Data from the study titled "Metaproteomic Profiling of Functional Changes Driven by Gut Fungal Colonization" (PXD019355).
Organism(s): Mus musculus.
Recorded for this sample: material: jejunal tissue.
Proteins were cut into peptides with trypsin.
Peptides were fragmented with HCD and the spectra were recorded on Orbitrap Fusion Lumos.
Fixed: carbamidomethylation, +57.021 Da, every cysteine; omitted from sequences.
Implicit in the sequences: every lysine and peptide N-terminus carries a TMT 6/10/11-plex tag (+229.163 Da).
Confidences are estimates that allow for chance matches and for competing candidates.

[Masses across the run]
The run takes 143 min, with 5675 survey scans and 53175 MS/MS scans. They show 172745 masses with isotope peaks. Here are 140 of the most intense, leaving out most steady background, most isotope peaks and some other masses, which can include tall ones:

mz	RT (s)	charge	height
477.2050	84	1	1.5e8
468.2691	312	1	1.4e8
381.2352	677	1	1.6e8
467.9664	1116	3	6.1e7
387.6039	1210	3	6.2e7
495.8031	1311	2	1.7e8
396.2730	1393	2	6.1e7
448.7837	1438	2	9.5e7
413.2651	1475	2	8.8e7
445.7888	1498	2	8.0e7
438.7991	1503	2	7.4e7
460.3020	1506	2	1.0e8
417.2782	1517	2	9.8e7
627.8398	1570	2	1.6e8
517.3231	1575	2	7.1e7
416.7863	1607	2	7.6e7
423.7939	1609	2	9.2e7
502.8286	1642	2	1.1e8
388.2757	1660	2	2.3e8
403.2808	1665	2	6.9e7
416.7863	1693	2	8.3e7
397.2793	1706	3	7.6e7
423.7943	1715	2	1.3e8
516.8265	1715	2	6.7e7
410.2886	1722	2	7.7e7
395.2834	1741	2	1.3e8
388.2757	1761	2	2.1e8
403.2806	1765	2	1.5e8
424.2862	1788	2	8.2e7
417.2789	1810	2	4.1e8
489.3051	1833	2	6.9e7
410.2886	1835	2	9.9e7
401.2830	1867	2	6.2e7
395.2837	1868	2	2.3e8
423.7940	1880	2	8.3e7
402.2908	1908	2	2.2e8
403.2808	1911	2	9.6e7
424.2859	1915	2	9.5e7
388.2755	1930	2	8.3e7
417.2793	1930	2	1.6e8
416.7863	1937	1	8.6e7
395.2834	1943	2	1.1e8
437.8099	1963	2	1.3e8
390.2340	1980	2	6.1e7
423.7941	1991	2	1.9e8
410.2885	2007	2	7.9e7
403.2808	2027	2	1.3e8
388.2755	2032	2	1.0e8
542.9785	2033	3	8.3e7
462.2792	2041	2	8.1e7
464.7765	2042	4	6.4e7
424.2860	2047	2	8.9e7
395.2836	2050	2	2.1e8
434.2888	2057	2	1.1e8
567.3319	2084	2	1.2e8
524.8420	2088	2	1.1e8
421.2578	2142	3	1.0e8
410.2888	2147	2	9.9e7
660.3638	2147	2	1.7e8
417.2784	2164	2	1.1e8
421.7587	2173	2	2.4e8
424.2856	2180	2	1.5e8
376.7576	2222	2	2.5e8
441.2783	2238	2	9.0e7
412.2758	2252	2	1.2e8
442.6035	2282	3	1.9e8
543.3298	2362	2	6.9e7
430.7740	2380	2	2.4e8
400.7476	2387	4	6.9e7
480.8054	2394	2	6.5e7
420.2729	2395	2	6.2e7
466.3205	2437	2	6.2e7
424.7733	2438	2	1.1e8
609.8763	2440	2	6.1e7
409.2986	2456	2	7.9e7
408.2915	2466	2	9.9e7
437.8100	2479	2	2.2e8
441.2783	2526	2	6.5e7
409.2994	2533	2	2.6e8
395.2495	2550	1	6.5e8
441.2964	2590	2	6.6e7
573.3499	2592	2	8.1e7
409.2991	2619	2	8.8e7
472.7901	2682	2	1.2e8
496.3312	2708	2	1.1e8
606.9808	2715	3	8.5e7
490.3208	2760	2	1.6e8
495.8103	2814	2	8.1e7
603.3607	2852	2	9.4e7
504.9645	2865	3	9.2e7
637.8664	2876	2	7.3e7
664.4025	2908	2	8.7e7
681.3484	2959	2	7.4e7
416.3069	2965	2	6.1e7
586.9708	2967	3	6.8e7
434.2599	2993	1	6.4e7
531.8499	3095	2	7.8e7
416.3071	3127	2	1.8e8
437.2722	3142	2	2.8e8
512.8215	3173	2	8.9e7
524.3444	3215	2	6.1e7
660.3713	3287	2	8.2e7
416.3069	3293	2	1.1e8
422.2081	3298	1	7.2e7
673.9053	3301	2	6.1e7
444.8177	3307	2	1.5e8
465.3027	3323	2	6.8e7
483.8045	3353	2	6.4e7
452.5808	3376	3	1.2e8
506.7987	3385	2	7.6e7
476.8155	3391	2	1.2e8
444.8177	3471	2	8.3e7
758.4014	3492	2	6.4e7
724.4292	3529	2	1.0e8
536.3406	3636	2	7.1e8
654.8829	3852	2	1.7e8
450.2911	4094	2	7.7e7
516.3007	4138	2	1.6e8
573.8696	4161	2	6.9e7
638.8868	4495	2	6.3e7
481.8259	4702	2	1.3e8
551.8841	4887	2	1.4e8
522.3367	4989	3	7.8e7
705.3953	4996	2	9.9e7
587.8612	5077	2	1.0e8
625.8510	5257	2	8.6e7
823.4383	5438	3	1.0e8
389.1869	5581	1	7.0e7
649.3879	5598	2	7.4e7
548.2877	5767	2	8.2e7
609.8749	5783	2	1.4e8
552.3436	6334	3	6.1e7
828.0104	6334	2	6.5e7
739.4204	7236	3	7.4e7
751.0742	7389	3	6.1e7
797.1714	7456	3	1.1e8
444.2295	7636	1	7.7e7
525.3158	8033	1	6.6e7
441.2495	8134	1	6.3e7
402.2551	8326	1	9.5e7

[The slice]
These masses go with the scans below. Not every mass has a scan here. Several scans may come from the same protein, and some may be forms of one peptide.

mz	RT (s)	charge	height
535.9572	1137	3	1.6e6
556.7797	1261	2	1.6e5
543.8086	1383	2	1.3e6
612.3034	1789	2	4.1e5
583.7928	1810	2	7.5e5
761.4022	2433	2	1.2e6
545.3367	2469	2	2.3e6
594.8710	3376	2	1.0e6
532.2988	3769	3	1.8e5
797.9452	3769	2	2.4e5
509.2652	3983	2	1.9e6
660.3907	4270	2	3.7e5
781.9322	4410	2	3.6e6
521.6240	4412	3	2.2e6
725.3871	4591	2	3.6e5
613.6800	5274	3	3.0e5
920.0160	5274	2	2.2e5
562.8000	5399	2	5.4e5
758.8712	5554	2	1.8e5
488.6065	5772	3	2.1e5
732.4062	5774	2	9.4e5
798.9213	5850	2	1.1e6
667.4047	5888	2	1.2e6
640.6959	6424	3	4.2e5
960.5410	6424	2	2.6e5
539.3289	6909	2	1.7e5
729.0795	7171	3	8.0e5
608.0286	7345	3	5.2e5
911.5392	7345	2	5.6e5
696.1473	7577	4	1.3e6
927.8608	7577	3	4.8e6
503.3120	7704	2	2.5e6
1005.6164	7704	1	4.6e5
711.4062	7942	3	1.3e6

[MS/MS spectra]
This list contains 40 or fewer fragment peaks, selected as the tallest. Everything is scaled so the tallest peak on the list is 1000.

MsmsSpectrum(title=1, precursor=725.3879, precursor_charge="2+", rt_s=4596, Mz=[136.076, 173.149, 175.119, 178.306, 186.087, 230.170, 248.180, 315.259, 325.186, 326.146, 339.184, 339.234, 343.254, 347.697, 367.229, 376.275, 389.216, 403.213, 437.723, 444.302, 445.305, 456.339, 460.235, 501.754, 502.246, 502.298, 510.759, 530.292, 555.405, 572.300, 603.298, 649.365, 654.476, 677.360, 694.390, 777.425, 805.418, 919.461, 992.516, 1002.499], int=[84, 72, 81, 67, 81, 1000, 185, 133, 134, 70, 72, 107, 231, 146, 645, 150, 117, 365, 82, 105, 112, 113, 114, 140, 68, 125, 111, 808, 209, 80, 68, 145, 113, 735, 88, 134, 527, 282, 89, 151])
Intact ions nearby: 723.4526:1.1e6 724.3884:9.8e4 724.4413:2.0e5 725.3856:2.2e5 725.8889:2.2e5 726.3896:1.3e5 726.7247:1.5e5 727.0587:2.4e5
Possible sequences: {"HYFQNTQGLI": "99%"}
Protein: ADP-ribosylation factor 1 (Arf1, P84078) (or a close relative)
Peaks accounted for:
230.170: tag ion
530.292: b2
677.360: b3
367.229: b1
805.418: b4
919.461: b5
1002.499: b6-H2O
649.365: a3
501.754: b6-H2O 2+
777.425: a4
502.298: a2
460.235: b5 2+
510.759: b6 2+
339.234: a1
136.076: imm Y
186.087: internal QG
603.298: b8 2+
502.246: b6-NH3 2+

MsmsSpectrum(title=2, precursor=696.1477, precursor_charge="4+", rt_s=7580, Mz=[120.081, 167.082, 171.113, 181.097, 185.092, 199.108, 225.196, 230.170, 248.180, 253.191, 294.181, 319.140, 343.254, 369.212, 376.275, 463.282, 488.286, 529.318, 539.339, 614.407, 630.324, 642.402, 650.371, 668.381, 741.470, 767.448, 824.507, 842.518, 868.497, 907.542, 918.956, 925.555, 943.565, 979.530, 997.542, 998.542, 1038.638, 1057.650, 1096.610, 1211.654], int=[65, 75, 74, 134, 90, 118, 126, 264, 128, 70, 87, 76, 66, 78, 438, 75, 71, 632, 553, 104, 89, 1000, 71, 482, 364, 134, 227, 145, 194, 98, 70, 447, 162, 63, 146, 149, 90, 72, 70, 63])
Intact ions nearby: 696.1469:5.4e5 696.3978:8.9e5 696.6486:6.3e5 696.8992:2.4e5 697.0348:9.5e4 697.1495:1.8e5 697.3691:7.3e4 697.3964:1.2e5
Possible sequences: {"LGEIVTTIPTIGFNVETVEYK": "99%"}
Protein: ADP-ribosylation factor 1 (Arf1, P84078) (or a close relative)
Peaks accounted for:
642.402: b4
529.318: b3
539.339: y2
668.381: y3
925.555: b7-H2O
376.275: y1
741.470: b5
230.170: tag ion
824.507: b6-H2O
868.497: y5
943.565: b7
998.542: y6 iso1
997.542: y6
842.518: b6
181.097: internal PT-H2O
767.448: y4
199.108: internal PT
614.407: a4
1038.638: b8-H2O
630.324: internal PTIGFN
369.212: internal PTIG
319.140: internal GFN
171.113: internal IG
650.371: y3-H2O
1096.610: y7
343.254: b1
120.081: imm F
979.530: y6-H2O
1211.654: y20-NH3 2+

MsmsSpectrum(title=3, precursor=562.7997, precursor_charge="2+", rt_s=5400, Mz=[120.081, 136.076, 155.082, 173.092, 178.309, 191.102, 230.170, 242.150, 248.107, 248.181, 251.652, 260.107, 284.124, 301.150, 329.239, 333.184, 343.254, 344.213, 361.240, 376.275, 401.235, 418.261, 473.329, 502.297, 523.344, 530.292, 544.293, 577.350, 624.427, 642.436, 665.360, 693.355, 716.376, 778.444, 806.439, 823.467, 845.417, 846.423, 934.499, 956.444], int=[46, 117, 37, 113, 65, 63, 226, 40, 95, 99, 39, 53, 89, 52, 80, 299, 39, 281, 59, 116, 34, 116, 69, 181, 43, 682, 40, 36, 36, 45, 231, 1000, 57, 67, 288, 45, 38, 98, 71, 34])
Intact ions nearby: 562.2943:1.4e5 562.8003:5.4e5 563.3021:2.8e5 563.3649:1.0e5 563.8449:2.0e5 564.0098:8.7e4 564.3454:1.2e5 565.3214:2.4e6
Possible sequences: {"NWYIQAT": "95%"}
Protein: ADP-ribosylation factor 1 (Arf1, P84078) (or a close relative)
Peaks accounted for:
693.355: b3
530.292: b2
806.439: b4
344.213: b1
665.360: a3
230.170: tag ion
502.297: a2
136.076: imm Y
173.092: y2-H2O
934.499: b5
778.444: a4
191.102: y2
301.150: y3-H2O
242.150: internal IQ

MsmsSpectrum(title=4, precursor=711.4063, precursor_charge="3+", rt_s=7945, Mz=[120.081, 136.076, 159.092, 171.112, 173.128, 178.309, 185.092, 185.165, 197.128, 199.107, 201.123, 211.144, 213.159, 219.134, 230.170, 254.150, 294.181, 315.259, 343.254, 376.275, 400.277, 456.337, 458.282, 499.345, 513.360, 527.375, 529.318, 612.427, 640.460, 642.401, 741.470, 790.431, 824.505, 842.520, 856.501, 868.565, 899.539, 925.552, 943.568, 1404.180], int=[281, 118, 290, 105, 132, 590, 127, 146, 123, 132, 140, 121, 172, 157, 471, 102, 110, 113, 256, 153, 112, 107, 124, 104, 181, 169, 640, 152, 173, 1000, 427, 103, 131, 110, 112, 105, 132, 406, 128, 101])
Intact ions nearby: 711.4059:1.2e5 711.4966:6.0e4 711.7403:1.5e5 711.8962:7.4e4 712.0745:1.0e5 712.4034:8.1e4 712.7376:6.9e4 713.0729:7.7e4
Compared with scan 2, this peptide measures about 649.36 Da lighter. The peaks in common include scan 2's b1, b3, b4, b5, b6 and b7. Moved by the same mass: that scan's y5 to 219.134 (y2 here).
Possible sequences: {"LGEIVTTIPTIGFNVETV": "90%"}
Protein: ADP-ribosylation factor 1 (Arf1, P84078) (or a close relative)
Peaks accounted for:
642.401: b4
529.318: b3
230.170: tag ion
741.470: b5
925.552: b7-H2O
120.081: imm F
343.254: b1
213.159: internal IV
219.134: y2
185.165: internal IV-CO
201.123: y2-H2O
199.107: internal PT
824.505: b6-H2O
943.568: b7
211.144: internal IP
315.259: a1
400.277: b2
842.520: b6
171.112: internal IG

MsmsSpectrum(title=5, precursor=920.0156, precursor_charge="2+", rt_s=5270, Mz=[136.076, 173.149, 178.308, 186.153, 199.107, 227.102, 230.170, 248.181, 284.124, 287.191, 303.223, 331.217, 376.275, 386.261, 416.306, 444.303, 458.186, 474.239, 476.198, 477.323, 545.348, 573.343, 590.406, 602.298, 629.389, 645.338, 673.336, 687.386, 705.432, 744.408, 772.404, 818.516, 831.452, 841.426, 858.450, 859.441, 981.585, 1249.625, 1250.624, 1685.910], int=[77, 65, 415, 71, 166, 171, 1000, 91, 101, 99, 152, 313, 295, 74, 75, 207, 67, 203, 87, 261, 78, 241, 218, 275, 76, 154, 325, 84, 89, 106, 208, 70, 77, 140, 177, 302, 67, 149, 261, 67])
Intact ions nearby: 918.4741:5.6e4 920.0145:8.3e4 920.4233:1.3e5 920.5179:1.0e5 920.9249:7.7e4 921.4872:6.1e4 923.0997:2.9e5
Possible sequences: {"TLENGNYLDITK": "99%"}
Protein: Bile salt-activated lipase (Cel, Q64285)
Peaks accounted for:
230.170: tag ion
331.217: b1
376.275: y1
477.323: y2
573.343: b3
590.406: y3
444.303: b2
858.450: b6
303.223: a1
1249.625: b9
841.426: b6-NH3
744.408: b5
705.432: y4
687.386: b4
545.348: a3
136.076: imm Y
416.306: a2
818.516: y5
981.585: y6

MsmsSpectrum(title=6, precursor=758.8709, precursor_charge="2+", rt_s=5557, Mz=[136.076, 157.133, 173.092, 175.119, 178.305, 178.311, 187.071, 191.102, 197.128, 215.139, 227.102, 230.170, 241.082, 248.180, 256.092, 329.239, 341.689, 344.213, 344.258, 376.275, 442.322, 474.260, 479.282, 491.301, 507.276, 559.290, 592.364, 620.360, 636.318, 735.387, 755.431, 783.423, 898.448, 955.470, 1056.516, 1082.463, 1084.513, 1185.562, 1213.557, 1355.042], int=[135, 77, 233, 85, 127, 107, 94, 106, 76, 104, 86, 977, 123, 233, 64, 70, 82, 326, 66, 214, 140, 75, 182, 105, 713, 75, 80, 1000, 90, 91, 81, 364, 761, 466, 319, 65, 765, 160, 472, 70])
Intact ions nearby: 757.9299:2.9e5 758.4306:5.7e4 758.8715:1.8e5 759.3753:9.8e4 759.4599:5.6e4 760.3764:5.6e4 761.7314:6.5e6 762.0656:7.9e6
Possible sequences: {"NYLYDGEEIAT": "99%"}
Protein: Bile salt-activated lipase (Cel, Q64285)
Peaks accounted for:
620.360: b3
230.170: tag ion
1084.513: b7
898.448: b5
507.276: b2
1213.557: b8
955.470: b6
783.423: b4
344.213: b1
1056.516: a7
173.092: y2-H2O
479.282: a2
1185.562: a8
136.076: imm Y
191.102: y2
187.071: internal GE
755.431: a4
592.364: a3

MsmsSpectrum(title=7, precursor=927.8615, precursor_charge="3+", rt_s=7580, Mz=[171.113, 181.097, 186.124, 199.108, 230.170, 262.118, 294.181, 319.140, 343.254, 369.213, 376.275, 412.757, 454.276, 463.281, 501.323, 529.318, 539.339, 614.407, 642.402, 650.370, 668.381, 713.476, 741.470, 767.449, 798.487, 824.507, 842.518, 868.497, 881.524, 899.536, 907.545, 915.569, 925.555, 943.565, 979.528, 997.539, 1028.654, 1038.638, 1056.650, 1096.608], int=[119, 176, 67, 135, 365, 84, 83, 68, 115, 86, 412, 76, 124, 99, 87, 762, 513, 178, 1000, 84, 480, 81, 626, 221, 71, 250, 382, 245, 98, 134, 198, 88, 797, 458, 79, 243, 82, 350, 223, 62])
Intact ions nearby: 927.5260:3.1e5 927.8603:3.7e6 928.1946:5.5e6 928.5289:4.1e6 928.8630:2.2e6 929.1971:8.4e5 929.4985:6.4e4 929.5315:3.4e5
The same neutral mass as scan 2, in a different charge state and at about the same time. Recurring here: that scan's b7, y1, y2, y3, y4, y5, y6 and y7.
Possible sequences: {"LGEIVTTIPTIGFNVETVEYK": "99%"}
Protein: ADP-ribosylation factor 1 (Arf1, P84078) (or a close relative)
Peaks accounted for:
642.402: b4
925.555: b7-H2O
529.318: b3
741.470: b5
539.339: y2
668.381: y3
943.565: b7
376.275: y1
842.518: b6
230.170: tag ion
1038.638: b8-H2O
824.507: b6-H2O
868.497: y5
997.539: y6
1056.650: b8
767.449: y4
614.407: a4
181.097: internal PT-H2O
199.108: internal PT
171.113: internal IG
343.254: b1
915.569: a7
501.323: a3
369.213: internal PTIG
262.118: internal FN
650.370: y3-H2O
1028.654: a8
713.476: a5
979.528: y6-H2O
319.140: internal GFN
1096.608: y7

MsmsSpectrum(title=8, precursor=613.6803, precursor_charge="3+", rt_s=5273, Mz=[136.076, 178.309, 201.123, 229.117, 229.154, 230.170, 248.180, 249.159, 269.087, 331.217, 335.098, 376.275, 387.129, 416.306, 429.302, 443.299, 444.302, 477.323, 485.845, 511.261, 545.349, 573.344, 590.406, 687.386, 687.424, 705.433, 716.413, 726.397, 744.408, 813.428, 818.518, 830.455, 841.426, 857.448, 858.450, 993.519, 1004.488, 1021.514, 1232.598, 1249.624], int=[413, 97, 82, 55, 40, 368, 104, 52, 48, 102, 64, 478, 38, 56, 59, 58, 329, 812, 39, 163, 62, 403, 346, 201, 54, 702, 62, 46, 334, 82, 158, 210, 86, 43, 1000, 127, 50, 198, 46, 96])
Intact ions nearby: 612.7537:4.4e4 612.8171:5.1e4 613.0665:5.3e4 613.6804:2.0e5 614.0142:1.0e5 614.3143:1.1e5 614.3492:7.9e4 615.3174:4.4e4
Same neutral mass as scan 5, in a different charge state and at about the same time. The peaks in common include that scan's b5, b6, b9, y1, y2, y3, y4 and y5.
Possible sequences: {"TLENGNYLDITK": "99%"}
Protein: Bile salt-activated lipase (Cel, Q64285)
Peaks accounted for:
858.450: b6
477.323: y2
705.433: y4
376.275: y1
136.076: imm Y
573.344: b3
230.170: tag ion
590.406: y3
744.408: b5
444.302: b2
830.455: a6
687.386: b4
1021.514: b7
818.518: y5
993.519: a7
331.217: b1
1249.624: b9
841.426: b6-NH3
201.123: internal LD-CO
716.413: a5
545.349: a3
416.306: a2
229.117: internal LD
687.424: y4-H2O
1004.488: b7-NH3
726.397: b5-H2O
1232.598: b9-NH3

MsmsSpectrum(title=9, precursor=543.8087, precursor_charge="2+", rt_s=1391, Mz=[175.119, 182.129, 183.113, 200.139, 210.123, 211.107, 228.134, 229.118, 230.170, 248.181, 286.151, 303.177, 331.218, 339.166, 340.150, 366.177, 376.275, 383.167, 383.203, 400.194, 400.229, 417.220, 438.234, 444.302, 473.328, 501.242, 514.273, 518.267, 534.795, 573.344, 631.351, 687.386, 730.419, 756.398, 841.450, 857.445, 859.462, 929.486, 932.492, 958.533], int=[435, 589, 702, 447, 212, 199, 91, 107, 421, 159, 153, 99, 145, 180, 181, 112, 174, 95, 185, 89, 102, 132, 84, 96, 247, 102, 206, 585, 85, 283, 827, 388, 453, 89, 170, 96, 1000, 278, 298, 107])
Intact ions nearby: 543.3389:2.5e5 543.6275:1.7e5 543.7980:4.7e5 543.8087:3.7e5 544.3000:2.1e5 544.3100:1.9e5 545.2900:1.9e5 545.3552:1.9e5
Possible sequences: {"TLENPQR": "99%"}
Protein: Bile salt-activated lipase (Cel, Q64285)
Peaks accounted for:
175.119: y1
230.170: tag ion
687.386: b4
573.344: b3
514.273: y4
383.203: y3-NH3
286.151: y2-NH3
331.218: b1
400.229: y3
303.177: y2
444.302: b2
756.398: y6

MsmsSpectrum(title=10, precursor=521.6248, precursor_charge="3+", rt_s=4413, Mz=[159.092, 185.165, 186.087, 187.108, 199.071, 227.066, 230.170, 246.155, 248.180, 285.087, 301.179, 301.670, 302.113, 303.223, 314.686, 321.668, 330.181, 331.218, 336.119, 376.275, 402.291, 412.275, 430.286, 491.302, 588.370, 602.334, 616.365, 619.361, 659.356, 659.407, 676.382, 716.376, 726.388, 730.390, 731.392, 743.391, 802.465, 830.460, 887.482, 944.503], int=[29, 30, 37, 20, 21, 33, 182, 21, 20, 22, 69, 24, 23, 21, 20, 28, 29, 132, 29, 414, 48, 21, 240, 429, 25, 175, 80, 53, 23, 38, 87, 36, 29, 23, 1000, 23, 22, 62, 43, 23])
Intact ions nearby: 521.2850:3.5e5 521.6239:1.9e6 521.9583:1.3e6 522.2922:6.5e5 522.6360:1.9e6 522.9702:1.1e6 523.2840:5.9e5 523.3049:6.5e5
Possible sequences: {"TVWDVGGQDK": "99%"}
Protein: ADP-ribosylation factor 1 (Arf1, P84078) (or a close relative)
Peaks accounted for:
731.392: b4
491.302: y2
376.275: y1
430.286: b2
230.170: tag ion
602.334: y3-NH3
331.218: b1
676.382: y4
616.365: b3
301.179: y3-H2O 2+
830.460: b5
619.361: y3
402.291: a2
887.482: b6
186.087: internal GQ
716.376: y5-NH3
159.092: imm W
330.181: y4-NH3 2+
588.370: a3
301.670: y3-NH3 2+
944.503: b7
302.113: internal WD
659.356: y4-NH3
802.465: a5
246.155: y2 2+
303.223: a1
412.275: b2-H2O

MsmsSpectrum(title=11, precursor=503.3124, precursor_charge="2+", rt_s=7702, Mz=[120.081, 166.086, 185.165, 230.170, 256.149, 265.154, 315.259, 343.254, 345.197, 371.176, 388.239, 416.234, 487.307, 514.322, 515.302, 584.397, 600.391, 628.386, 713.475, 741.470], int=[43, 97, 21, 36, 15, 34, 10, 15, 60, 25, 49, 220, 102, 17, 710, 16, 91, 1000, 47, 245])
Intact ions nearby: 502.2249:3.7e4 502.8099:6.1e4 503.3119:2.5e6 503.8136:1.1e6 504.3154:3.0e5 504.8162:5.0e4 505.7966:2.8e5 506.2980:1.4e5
Possible sequences: {"DAVLLVF": "99%"}
Protein: ADP-ribosylation factor 1 (Arf1, P84078) (or a close relative)
Peaks accounted for:
628.386: b4
515.302: b3
741.470: b5
416.234: b2
487.307: a3
166.086: y1
600.391: a4
345.197: b1
388.239: a2
713.475: a5
120.081: imm F
230.170: tag ion
265.154: y2

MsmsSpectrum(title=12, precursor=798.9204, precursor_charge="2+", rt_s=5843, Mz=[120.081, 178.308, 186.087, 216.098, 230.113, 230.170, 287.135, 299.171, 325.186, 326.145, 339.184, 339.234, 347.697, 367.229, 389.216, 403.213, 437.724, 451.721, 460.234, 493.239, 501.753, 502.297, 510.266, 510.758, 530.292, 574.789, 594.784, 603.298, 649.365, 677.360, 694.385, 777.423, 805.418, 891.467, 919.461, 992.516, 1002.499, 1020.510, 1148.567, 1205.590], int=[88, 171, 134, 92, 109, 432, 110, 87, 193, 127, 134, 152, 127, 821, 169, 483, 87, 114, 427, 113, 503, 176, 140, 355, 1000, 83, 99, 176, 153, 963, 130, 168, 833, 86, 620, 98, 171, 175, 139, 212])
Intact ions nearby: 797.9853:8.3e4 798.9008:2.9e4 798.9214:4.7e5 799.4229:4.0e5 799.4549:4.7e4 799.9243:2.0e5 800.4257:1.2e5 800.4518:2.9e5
Relative to scan 1, this peptide measures about 147.07 Da heavier. The peaks in common include that scan's b1, b2, b3, b4, b5, b5 2+, b6 2+ and b8 2+.
Possible sequences: {"HYFQNTQGLIF": "99%"}
Protein: ADP-ribosylation factor 1 (Arf1, P84078) (or a close relative)
Peaks accounted for:
530.292: b2
677.360: b3
805.418: b4
367.229: b1
919.461: b5
501.753: b6-H2O 2+
230.170: tag ion
460.234: b5 2+
510.758: b6 2+
1205.590: b8
603.298: b8 2+
502.297: a2
1020.510: b6
1002.499: b6-H2O
777.423: a4
649.365: a3
339.234: a1
1148.567: b7
186.087: internal QG
451.721: b5-NH3 2+
287.135: internal TQG
230.113: internal TQ
594.784: b8-NH3 2+
992.516: a6
216.098: internal NT
120.081: imm F
299.171: internal QGL
891.467: a5
574.789: b7 2+

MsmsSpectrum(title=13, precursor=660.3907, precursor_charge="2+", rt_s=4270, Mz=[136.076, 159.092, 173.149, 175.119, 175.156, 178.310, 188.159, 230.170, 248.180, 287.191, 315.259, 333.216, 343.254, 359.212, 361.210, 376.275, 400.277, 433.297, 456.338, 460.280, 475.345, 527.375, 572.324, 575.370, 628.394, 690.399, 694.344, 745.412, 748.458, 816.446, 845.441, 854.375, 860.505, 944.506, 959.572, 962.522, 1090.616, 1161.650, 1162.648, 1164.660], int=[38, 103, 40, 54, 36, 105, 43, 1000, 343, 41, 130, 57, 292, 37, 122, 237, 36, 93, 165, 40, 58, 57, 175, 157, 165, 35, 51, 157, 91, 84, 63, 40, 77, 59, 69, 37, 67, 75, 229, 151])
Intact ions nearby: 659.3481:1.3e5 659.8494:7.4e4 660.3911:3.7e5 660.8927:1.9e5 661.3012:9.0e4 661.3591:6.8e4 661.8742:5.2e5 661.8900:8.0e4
Possible sequences: {"MVGLDAAGK": "99%"}
Protein: ADP-ribosylation factor 1 (Arf1, P84078) (or a close relative)
Peaks accounted for:
230.170: tag ion
376.275: y1
745.412: b5
575.370: y4
361.210: b1
433.297: y2
816.446: b6
860.505: y7
959.572: y8
944.506: b8
333.216: a1
460.280: b2
690.399: y5

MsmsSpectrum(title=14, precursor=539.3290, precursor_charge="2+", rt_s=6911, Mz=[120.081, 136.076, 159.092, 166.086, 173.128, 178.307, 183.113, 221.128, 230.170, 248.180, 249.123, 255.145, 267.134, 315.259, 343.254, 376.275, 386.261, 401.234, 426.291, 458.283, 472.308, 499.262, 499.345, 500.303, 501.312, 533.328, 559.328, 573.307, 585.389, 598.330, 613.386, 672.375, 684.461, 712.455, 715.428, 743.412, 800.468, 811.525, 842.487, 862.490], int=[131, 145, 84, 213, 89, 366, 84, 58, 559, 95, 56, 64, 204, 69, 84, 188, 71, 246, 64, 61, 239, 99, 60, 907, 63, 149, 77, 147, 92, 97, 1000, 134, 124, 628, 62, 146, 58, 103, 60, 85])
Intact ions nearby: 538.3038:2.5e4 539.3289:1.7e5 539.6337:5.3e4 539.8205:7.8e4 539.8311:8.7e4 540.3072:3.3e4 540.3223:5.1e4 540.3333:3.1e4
Possible sequences: {"GNVIVVTF": "99%"}
Protein: Bile salt-activated lipase (Cel, Q64285)
Peaks accounted for:
613.386: b4
500.303: b3
712.455: b5
230.170: tag ion
401.234: b2
472.308: a3
166.086: y1
267.134: y2
120.081: imm F
684.461: a5
811.525: b6
585.389: a4
249.123: y2-H2O

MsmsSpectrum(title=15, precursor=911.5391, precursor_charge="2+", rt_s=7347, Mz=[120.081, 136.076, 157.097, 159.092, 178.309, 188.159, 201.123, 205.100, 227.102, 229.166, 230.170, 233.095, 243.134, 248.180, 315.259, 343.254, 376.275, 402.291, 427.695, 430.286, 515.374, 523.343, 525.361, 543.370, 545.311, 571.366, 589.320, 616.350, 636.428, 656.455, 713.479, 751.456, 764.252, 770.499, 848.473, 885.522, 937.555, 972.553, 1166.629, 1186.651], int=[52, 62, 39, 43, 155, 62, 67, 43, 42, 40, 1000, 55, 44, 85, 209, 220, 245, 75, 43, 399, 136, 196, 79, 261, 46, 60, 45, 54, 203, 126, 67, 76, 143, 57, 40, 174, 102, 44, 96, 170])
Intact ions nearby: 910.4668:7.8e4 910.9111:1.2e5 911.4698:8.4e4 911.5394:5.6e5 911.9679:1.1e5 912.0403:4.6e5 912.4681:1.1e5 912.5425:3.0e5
Possible sequences: {"LSLLGGDSVDIFK": "99%"}
Protein: Bile salt-activated lipase (Cel, Q64285)
Peaks accounted for:
230.170: tag ion
430.286: b2
543.370: b3
376.275: y1
343.254: b1
315.259: a1
636.428: y3
523.343: y2
885.522: b7
1186.651: b10
515.374: a3
656.455: b4
937.555: y6
1166.629: y9
525.361: b3-H2O
751.456: y4
402.291: a2
713.479: b5
201.123: internal SL
770.499: b6
120.081: imm F
972.553: b8

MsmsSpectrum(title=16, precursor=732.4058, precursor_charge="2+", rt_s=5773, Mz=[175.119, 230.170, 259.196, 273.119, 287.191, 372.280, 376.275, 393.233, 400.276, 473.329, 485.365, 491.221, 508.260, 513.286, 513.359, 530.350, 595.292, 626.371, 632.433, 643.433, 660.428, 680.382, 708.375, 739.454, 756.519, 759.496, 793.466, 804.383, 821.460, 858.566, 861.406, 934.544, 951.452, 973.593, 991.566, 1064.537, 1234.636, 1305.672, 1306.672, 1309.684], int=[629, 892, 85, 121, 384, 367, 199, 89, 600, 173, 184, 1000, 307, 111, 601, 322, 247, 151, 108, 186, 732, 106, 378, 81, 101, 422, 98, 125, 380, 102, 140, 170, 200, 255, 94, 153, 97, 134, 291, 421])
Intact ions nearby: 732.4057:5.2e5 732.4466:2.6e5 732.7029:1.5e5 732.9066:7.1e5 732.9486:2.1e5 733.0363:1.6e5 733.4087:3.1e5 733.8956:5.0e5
Possible sequences: {"GLIFVVDSNDR": "99%"}
Protein: ADP-ribosylation factor 1 (Arf1, P84078) (or a close relative)
Peaks accounted for:
491.221: y4
230.170: tag ion
660.428: b4
175.119: y1
513.359: b3
400.276: b2
759.496: b5
287.191: b1
372.280: a2
973.593: b7
951.452: y8
485.365: a3
1064.537: y9
804.383: y7
273.119: y2-NH3
632.433: a4
858.566: b6
259.196: a1

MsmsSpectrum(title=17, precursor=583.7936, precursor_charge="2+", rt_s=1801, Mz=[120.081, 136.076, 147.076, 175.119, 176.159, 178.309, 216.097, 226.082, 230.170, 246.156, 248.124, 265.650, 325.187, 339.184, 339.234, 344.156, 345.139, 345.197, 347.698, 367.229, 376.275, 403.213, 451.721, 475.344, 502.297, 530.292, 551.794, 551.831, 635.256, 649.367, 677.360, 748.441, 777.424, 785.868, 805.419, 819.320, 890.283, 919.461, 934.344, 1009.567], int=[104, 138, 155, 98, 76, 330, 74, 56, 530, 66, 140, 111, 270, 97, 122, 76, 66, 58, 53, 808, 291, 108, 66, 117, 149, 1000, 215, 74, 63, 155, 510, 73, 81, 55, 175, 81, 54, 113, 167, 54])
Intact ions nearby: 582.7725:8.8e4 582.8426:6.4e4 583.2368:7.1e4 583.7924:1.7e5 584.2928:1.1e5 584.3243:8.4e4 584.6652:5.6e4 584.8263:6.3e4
Compared with scan 1, this peptide measures about 283.19 Da lighter. The peaks in common include that scan's b1, b2, b3, b4 and b5.
Possible sequences: {"HYFQNTQ": "99%"}
Protein: ADP-ribosylation factor 1 (Arf1, P84078) (or a close relative)
Peaks accounted for:
530.292: b2
367.229: b1
230.170: tag ion
677.360: b3
805.419: b4
147.076: y1
649.367: a3
502.297: a2
248.124: y2
136.076: imm Y
339.234: a1
919.461: b5
403.213: b4 2+
120.081: imm F
777.424: a4
344.156: y3-H2O
216.097: internal NT
451.721: b5-NH3 2+
345.139: y3-NH3

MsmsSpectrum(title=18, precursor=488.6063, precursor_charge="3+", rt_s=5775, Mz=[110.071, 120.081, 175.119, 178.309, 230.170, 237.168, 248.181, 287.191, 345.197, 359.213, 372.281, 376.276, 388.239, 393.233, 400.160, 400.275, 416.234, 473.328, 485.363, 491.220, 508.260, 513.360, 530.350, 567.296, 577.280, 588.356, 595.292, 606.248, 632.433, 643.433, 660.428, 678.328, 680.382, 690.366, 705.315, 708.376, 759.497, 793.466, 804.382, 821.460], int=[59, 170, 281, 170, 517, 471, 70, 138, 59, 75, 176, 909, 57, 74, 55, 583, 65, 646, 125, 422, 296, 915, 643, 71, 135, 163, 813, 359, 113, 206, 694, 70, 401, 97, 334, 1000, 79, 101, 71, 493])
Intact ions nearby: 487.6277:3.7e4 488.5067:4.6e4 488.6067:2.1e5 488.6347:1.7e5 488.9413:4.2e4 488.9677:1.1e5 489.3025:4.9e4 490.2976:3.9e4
The same neutral mass as scan 16, in a different charge state and at about the same time. Recurring here: that scan's b1, b2, b3, b4, b5, y1, y4 and y7.
Possible sequences: {"GLIFVVDSNDR": "99%"}
Protein: ADP-ribosylation factor 1 (Arf1, P84078) (or a close relative)
Peaks accounted for:
513.360: b3
660.428: b4
400.275: b2
230.170: tag ion
491.220: y4
606.248: y5
705.315: y6
175.119: y1
372.281: a2
120.081: imm F
287.191: b1
485.363: a3
632.433: a4
759.497: b5
804.382: y7

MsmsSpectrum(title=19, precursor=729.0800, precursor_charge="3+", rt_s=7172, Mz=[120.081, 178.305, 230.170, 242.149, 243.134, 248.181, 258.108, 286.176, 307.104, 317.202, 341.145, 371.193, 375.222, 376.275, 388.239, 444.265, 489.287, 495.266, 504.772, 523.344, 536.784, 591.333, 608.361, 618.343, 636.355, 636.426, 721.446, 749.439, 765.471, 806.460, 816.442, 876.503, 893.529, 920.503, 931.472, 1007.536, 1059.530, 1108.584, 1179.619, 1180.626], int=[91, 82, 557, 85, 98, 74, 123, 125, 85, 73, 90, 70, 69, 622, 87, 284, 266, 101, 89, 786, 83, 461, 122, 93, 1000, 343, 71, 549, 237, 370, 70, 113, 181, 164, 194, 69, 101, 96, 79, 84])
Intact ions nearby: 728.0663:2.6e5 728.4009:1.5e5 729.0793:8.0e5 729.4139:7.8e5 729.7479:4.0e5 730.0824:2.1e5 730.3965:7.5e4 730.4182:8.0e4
Possible sequences: {"SATFIGNSTAIQELFK": "99%"}
Protein: Tubulin beta-4B chain (Tubb4b, P68372) (or a close relative)
Peaks accounted for:
636.355: b4
523.344: y2
376.275: y1
230.170: tag ion
749.439: b5
806.460: b6
636.426: y3
489.287: b3
765.471: y4
893.529: y5
920.503: b7
286.176: internal TAI
258.108: internal QE
608.361: a4
876.503: y5-NH3
243.134: internal EL
1108.584: b9
618.343: b4-H2O
120.081: imm F
388.239: b2
242.149: internal IQ
1180.626: b10 iso1
1179.619: b10
317.202: b1
721.446: a5
371.193: internal IQE
1007.536: b8

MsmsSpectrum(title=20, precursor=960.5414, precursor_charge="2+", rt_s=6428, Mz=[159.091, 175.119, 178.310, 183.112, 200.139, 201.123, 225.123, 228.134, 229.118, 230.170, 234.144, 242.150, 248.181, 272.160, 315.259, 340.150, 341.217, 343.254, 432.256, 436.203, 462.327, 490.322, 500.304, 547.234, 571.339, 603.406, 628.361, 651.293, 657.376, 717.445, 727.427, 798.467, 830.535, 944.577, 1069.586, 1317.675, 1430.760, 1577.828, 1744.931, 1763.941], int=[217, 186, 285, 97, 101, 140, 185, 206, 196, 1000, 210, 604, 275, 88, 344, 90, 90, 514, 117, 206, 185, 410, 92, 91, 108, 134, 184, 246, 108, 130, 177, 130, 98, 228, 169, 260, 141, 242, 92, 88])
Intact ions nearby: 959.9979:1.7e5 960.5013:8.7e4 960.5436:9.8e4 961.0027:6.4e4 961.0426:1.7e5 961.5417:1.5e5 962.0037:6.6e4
Possible sequences: {"LFIGGLNVQTSESGLR": "99%"}
Protein: Heterogeneous nuclear ribonucleoprotein A0 (Hnrnpa0, Q9CX86)
Peaks accounted for:
230.170: tag ion
343.254: b1
490.322: b2
315.259: a1
1317.675: y13
1577.828: y15
944.577: b7
228.134: internal IGG
175.119: y1
462.327: a2
1430.760: y14
603.406: b3
717.445: b5
432.256: y4
830.535: b6
341.217: internal IGGL

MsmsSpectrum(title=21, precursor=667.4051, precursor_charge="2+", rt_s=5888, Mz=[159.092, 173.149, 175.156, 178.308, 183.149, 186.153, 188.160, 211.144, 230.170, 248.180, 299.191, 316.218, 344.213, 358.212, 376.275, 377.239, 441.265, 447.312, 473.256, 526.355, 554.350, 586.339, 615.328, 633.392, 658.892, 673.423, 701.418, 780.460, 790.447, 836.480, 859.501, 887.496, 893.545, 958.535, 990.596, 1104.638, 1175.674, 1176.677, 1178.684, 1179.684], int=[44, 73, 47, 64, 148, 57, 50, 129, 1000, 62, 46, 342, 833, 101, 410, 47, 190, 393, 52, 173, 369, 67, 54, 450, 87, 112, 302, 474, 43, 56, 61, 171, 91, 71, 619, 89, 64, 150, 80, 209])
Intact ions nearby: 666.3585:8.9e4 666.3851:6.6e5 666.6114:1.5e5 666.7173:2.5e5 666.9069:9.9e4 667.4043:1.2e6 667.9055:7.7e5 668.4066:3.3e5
Possible sequences: {"NPLFWAK": "99%"}
Protein: Bile salt-activated lipase (Cel, Q64285)
Peaks accounted for:
230.170: tag ion
344.213: b1
990.596: y6
780.460: y4
633.392: y3
376.275: y1
447.312: y2
554.350: b3
316.218: a1
701.418: b4
441.265: b2
526.355: a3
887.496: b5
183.149: internal PL-CO
211.144: internal PL
673.423: a4
358.212: internal PLF
893.545: y5
658.892: prec-NH3 2+
958.535: b6
859.501: a5
615.328: internal PLFWA
159.092: imm W

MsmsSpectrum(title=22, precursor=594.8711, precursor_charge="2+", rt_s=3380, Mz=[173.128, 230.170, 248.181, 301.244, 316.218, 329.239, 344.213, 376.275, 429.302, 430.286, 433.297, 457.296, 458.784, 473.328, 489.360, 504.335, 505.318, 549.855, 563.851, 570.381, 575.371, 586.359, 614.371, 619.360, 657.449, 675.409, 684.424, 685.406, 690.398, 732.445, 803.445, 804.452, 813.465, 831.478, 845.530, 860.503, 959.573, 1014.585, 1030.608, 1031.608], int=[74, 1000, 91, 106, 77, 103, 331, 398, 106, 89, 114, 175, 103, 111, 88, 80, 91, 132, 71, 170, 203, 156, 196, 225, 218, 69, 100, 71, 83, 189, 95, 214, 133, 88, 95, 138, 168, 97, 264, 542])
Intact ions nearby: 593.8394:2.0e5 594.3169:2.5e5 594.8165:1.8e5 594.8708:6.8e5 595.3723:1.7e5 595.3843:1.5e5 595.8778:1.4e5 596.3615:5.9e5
Relative to scan 13, the neutral mass is about 131.04 Da lighter. The peaks in common include that scan's y1, y2, y4, y5 and y7. Shifted by that mass: that scan's b2 to 329.239 (b1 here), b5 to 614.371 (b4 here), b6 to 685.406 (b5 here), b8 to 813.465 (b7 here).
Possible sequences: {"VGLDAAGK": "99%"}
Protein: ADP-ribosylation factor 1 (Arf1, P84078) (or a close relative)
Peaks accounted for:
230.170: tag ion
376.275: y1
575.371: y4
614.371: b4
586.359: prec-NH3 2+
860.503: y7
813.465: b7
433.297: y2
301.244: a1
329.239: b1
690.398: y5
504.335: y3
685.406: b5

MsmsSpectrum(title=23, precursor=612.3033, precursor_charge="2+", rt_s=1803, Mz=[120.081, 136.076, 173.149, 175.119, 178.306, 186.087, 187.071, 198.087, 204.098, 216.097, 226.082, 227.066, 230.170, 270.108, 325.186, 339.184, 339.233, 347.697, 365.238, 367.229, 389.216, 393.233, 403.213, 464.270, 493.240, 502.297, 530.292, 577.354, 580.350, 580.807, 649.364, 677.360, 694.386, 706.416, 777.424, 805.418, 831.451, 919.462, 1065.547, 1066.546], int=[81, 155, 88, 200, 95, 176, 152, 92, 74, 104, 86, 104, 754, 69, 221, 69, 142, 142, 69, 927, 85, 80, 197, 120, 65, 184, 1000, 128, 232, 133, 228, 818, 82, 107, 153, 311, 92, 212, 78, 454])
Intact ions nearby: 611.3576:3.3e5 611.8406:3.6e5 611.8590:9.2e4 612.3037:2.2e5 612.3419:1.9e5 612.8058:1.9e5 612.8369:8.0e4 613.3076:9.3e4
Relative to scan 17, this peptide measures about 57.02 Da heavier. The peaks in common include scan 17's b1, b2, b3, b4, b4 2+ and b5. Shifted by that mass: scan 17's y1 to 204.098 (y2 here).
Possible sequences: {"HYFQNTQG": "99%"}
Protein: ADP-ribosylation factor 1 (Arf1, P84078) (or a close relative)
Peaks accounted for:
530.292: b2
367.229: b1
677.360: b3
230.170: tag ion
805.418: b4
649.364: a3
919.462: b5
403.213: b4 2+
502.297: a2
186.087: y2-H2O
136.076: imm Y
777.424: a4
187.071: y2-NH3
339.233: a1
216.097: internal NT
198.087: internal NT-H2O
120.081: imm F
204.098: y2

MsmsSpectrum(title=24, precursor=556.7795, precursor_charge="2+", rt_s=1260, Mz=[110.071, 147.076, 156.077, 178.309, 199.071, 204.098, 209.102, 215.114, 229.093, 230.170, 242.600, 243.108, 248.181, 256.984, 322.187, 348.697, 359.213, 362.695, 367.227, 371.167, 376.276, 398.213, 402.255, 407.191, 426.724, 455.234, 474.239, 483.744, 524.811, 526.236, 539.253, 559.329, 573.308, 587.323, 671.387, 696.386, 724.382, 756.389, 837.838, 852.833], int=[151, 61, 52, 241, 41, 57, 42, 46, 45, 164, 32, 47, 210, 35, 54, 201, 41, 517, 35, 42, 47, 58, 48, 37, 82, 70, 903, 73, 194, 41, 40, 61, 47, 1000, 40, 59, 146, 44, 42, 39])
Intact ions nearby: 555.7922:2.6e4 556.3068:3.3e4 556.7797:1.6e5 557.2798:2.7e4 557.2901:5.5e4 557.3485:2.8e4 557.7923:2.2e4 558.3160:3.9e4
Possible sequences: {"EDIHAGGGGA": "99%"}
Protein: Heterogeneous nuclear ribonucleoprotein A0 (Hnrnpa0, Q9CX86)
Peaks accounted for:
587.323: b3
474.239: b2
230.170: tag ion
110.071: imm H
724.382: b4
426.724: b6 2+
483.744: b8 2+
455.234: b7 2+
559.329: a3
147.076: y2
696.386: a4
398.213: b5 2+
204.098: y3
322.187: internal IHA
243.108: y4-H2O
229.093: internal GGGG
209.102: internal HA
359.213: b1
526.236: y7

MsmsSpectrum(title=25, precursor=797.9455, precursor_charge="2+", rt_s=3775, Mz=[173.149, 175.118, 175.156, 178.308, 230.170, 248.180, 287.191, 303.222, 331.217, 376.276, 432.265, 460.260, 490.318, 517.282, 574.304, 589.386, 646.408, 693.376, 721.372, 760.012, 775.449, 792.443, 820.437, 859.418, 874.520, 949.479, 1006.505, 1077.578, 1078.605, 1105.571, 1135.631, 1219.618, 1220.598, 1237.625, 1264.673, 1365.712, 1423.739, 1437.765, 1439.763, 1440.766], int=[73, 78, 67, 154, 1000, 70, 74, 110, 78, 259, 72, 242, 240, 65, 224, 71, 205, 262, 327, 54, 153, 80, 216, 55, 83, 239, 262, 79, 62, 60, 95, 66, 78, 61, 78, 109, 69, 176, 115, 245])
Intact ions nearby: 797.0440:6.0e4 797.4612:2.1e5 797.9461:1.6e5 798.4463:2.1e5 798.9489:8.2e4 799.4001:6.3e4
Possible sequences: {"TEGGFVEGVNK": "99%"}
Protein: Bile salt-activated lipase (Cel, Q64285)
Peaks accounted for:
230.170: tag ion
721.372: b5
693.376: a5
1006.505: b8
376.276: y1
460.260: b2
490.318: y2
949.479: b7
574.304: b4
820.437: b6
646.408: y4
775.449: y5
303.222: a1
1135.631: y9
874.520: y6
792.443: a6
1077.578: a9
1264.673: y10
331.217: b1
432.265: a2
589.386: y3
1219.618: b10
517.282: b3
1078.605: y8
1105.571: b9

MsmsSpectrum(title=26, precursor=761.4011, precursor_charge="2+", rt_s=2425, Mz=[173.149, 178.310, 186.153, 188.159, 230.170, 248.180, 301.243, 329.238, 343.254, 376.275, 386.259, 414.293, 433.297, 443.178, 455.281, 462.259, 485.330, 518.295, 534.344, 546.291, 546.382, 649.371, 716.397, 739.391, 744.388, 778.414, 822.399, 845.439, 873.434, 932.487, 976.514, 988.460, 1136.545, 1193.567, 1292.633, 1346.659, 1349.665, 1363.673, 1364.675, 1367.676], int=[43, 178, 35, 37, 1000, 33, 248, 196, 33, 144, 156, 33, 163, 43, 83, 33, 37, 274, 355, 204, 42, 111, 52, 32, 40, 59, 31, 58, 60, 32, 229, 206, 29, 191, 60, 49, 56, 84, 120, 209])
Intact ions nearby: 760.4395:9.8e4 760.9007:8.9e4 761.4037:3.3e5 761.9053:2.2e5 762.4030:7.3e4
Possible sequences: {"VGCPTEDTGK": "99%"}
Protein: Bile salt-activated lipase (Cel, Q64285)
Peaks accounted for:
230.170: tag ion
534.344: y3
518.295: a3
301.243: a1
976.514: y7
988.460: b7
546.291: b3
329.238: b1
1193.567: y9
433.297: y2
386.259: b2
376.275: y1
649.371: y4
873.434: b6
778.414: y5
845.439: a6
716.397: a5
443.178: internal PTED
744.388: b5
1136.545: y8

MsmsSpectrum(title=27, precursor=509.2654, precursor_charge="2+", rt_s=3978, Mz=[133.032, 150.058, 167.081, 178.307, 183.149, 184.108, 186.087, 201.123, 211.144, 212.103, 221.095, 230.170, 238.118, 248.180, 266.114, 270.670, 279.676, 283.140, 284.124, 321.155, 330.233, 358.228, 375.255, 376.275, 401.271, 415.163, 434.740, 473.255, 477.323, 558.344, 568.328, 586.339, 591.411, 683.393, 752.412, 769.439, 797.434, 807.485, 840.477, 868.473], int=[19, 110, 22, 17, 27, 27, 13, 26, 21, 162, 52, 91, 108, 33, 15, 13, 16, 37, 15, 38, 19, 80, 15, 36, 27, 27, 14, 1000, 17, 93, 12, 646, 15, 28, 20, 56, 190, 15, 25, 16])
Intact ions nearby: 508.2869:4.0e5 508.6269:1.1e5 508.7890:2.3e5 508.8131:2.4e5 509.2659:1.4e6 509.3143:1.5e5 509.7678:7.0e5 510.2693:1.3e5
Possible sequences: {"QDLPNAM": "99%"}
Protein: ADP-ribosylation factor 1 (Arf1, P84078) (or a close relative)
Peaks accounted for:
473.255: b2
586.339: b3
797.434: b5
212.103: internal PN
150.058: y1
558.344: a3
230.170: tag ion
358.228: b1
769.439: a5
221.095: y2
283.140: internal PNA
683.393: b4
184.108: internal PN-CO
183.149: internal LP-CO
415.163: y4-NH3
840.477: a6
211.144: internal LP
330.233: a1
868.473: b6
186.087: internal NA
568.328: b3-H2O

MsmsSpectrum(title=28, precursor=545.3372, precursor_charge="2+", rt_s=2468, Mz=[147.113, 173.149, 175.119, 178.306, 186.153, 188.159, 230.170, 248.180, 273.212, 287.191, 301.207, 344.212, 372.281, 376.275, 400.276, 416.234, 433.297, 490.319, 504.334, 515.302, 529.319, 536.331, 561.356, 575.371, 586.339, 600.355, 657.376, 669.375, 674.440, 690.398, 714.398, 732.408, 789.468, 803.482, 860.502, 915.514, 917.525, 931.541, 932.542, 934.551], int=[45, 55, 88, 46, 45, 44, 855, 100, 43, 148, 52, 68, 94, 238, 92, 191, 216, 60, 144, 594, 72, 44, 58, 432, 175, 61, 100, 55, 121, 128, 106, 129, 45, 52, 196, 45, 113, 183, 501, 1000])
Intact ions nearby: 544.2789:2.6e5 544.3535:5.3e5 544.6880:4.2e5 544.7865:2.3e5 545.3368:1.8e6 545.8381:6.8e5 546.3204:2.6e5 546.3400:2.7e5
Against scan 22, this peptide measures about 99.07 Da lighter. Recurring here: that scan's y1, y2, y3, y4 and y5. Moved by the same mass: scan 22's b4 to 515.302 (b3 here), b5 to 586.339 (b4 here), b7 to 714.398 (b6 here).
Possible sequences: {"GLDAAGK": "99%"}
Protein: ADP-ribosylation factor 1 (Arf1, P84078) (or a close relative)
Peaks accounted for:
230.170: tag ion
515.302: b3
575.371: y4
376.275: y1
433.297: y2
586.339: b4
287.191: b1
504.334: y3
690.398: y5
714.398: b6
657.376: b5
372.281: a2
400.276: b2
803.482: y6
536.331: prec-H2O 2+

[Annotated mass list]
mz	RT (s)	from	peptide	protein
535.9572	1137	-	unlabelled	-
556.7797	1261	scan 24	EDIHAGGGGA	Hnrnpa0
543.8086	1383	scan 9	TLENPQR	Cel
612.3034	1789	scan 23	HYFQNTQG	Arf1 (or a close relative)
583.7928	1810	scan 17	HYFQNTQ	Arf1 (or a close relative)
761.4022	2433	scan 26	VGCPTEDTGK	Cel
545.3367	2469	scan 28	GLDAAGK	Arf1 (or a close relative)
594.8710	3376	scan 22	VGLDAAGK	Arf1 (or a close relative)
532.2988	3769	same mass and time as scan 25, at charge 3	TEGGFVEGVNK	Cel
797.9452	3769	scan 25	TEGGFVEGVNK	Cel
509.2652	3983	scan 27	QDLPNAM	Arf1 (or a close relative)
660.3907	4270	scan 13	MVGLDAAGK	Arf1 (or a close relative)
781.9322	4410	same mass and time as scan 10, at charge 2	TVWDVGGQDK	Arf1 (or a close relative)
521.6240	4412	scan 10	TVWDVGGQDK	Arf1 (or a close relative)
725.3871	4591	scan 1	HYFQNTQGLI	Arf1 (or a close relative)
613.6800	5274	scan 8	TLENGNYLDITK	Cel
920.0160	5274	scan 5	TLENGNYLDITK	Cel
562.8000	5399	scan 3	NWYIQAT	Arf1 (or a close relative)
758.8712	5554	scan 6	NYLYDGEEIAT	Cel
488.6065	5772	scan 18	GLIFVVDSNDR	Arf1 (or a close relative)
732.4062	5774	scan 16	GLIFVVDSNDR	Arf1 (or a close relative)
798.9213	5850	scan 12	HYFQNTQGLIF	Arf1 (or a close relative)
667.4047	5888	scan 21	NPLFWAK	Cel
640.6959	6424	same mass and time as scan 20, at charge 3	LFIGGLNVQTSESGLR	Hnrnpa0
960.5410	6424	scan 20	LFIGGLNVQTSESGLR	Hnrnpa0
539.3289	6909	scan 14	GNVIVVTF	Cel
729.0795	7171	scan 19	SATFIGNSTAIQELFK	Tubb4b (or a close relative)
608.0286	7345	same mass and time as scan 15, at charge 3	LSLLGGDSVDIFK	Cel
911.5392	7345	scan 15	LSLLGGDSVDIFK	Cel
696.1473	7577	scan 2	LGEIVTTIPTIGFNVETVEYK	Arf1 (or a close relative)
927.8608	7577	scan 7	LGEIVTTIPTIGFNVETVEYK	Arf1 (or a close relative)
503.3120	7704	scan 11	DAVLLVF	Arf1 (or a close relative)
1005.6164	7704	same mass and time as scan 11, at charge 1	DAVLLVF	Arf1 (or a close relative)
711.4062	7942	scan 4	LGEIVTTIPTIGFNVETV	Arf1 (or a close relative)

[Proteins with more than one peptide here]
- Scans 1, 2, 3, 4, 7, 10, 11, 12, 13, 16, 17, 18, 22, 23, 27 and 28: 14 peptides of ADP-ribosylation factor 1 (Arf1, P84078). These scans cover residues 22-30, 39-59, 64-73, 80-97, 118-124, 128-134 and 152-158 of its 181 residues. Each could also come from a close relative.
- Scans 5, 6, 8, 9, 14, 15, 21, 25 and 26: 8 peptides of Bile salt-activated lipase (Cel, Q64285). These scans cover residues 28-38, 40-52, 61-67, 142-152, 154-161, 252-258, 264-273 and 512-523 of its 599 residues.
- Scans 20 and 24: 2 peptides of Heterogeneous nuclear ribonucleoprotein A0 (Hnrnpa0, Q9CX86). These scans cover residues 9-24 and 177-186 of its 305 residues.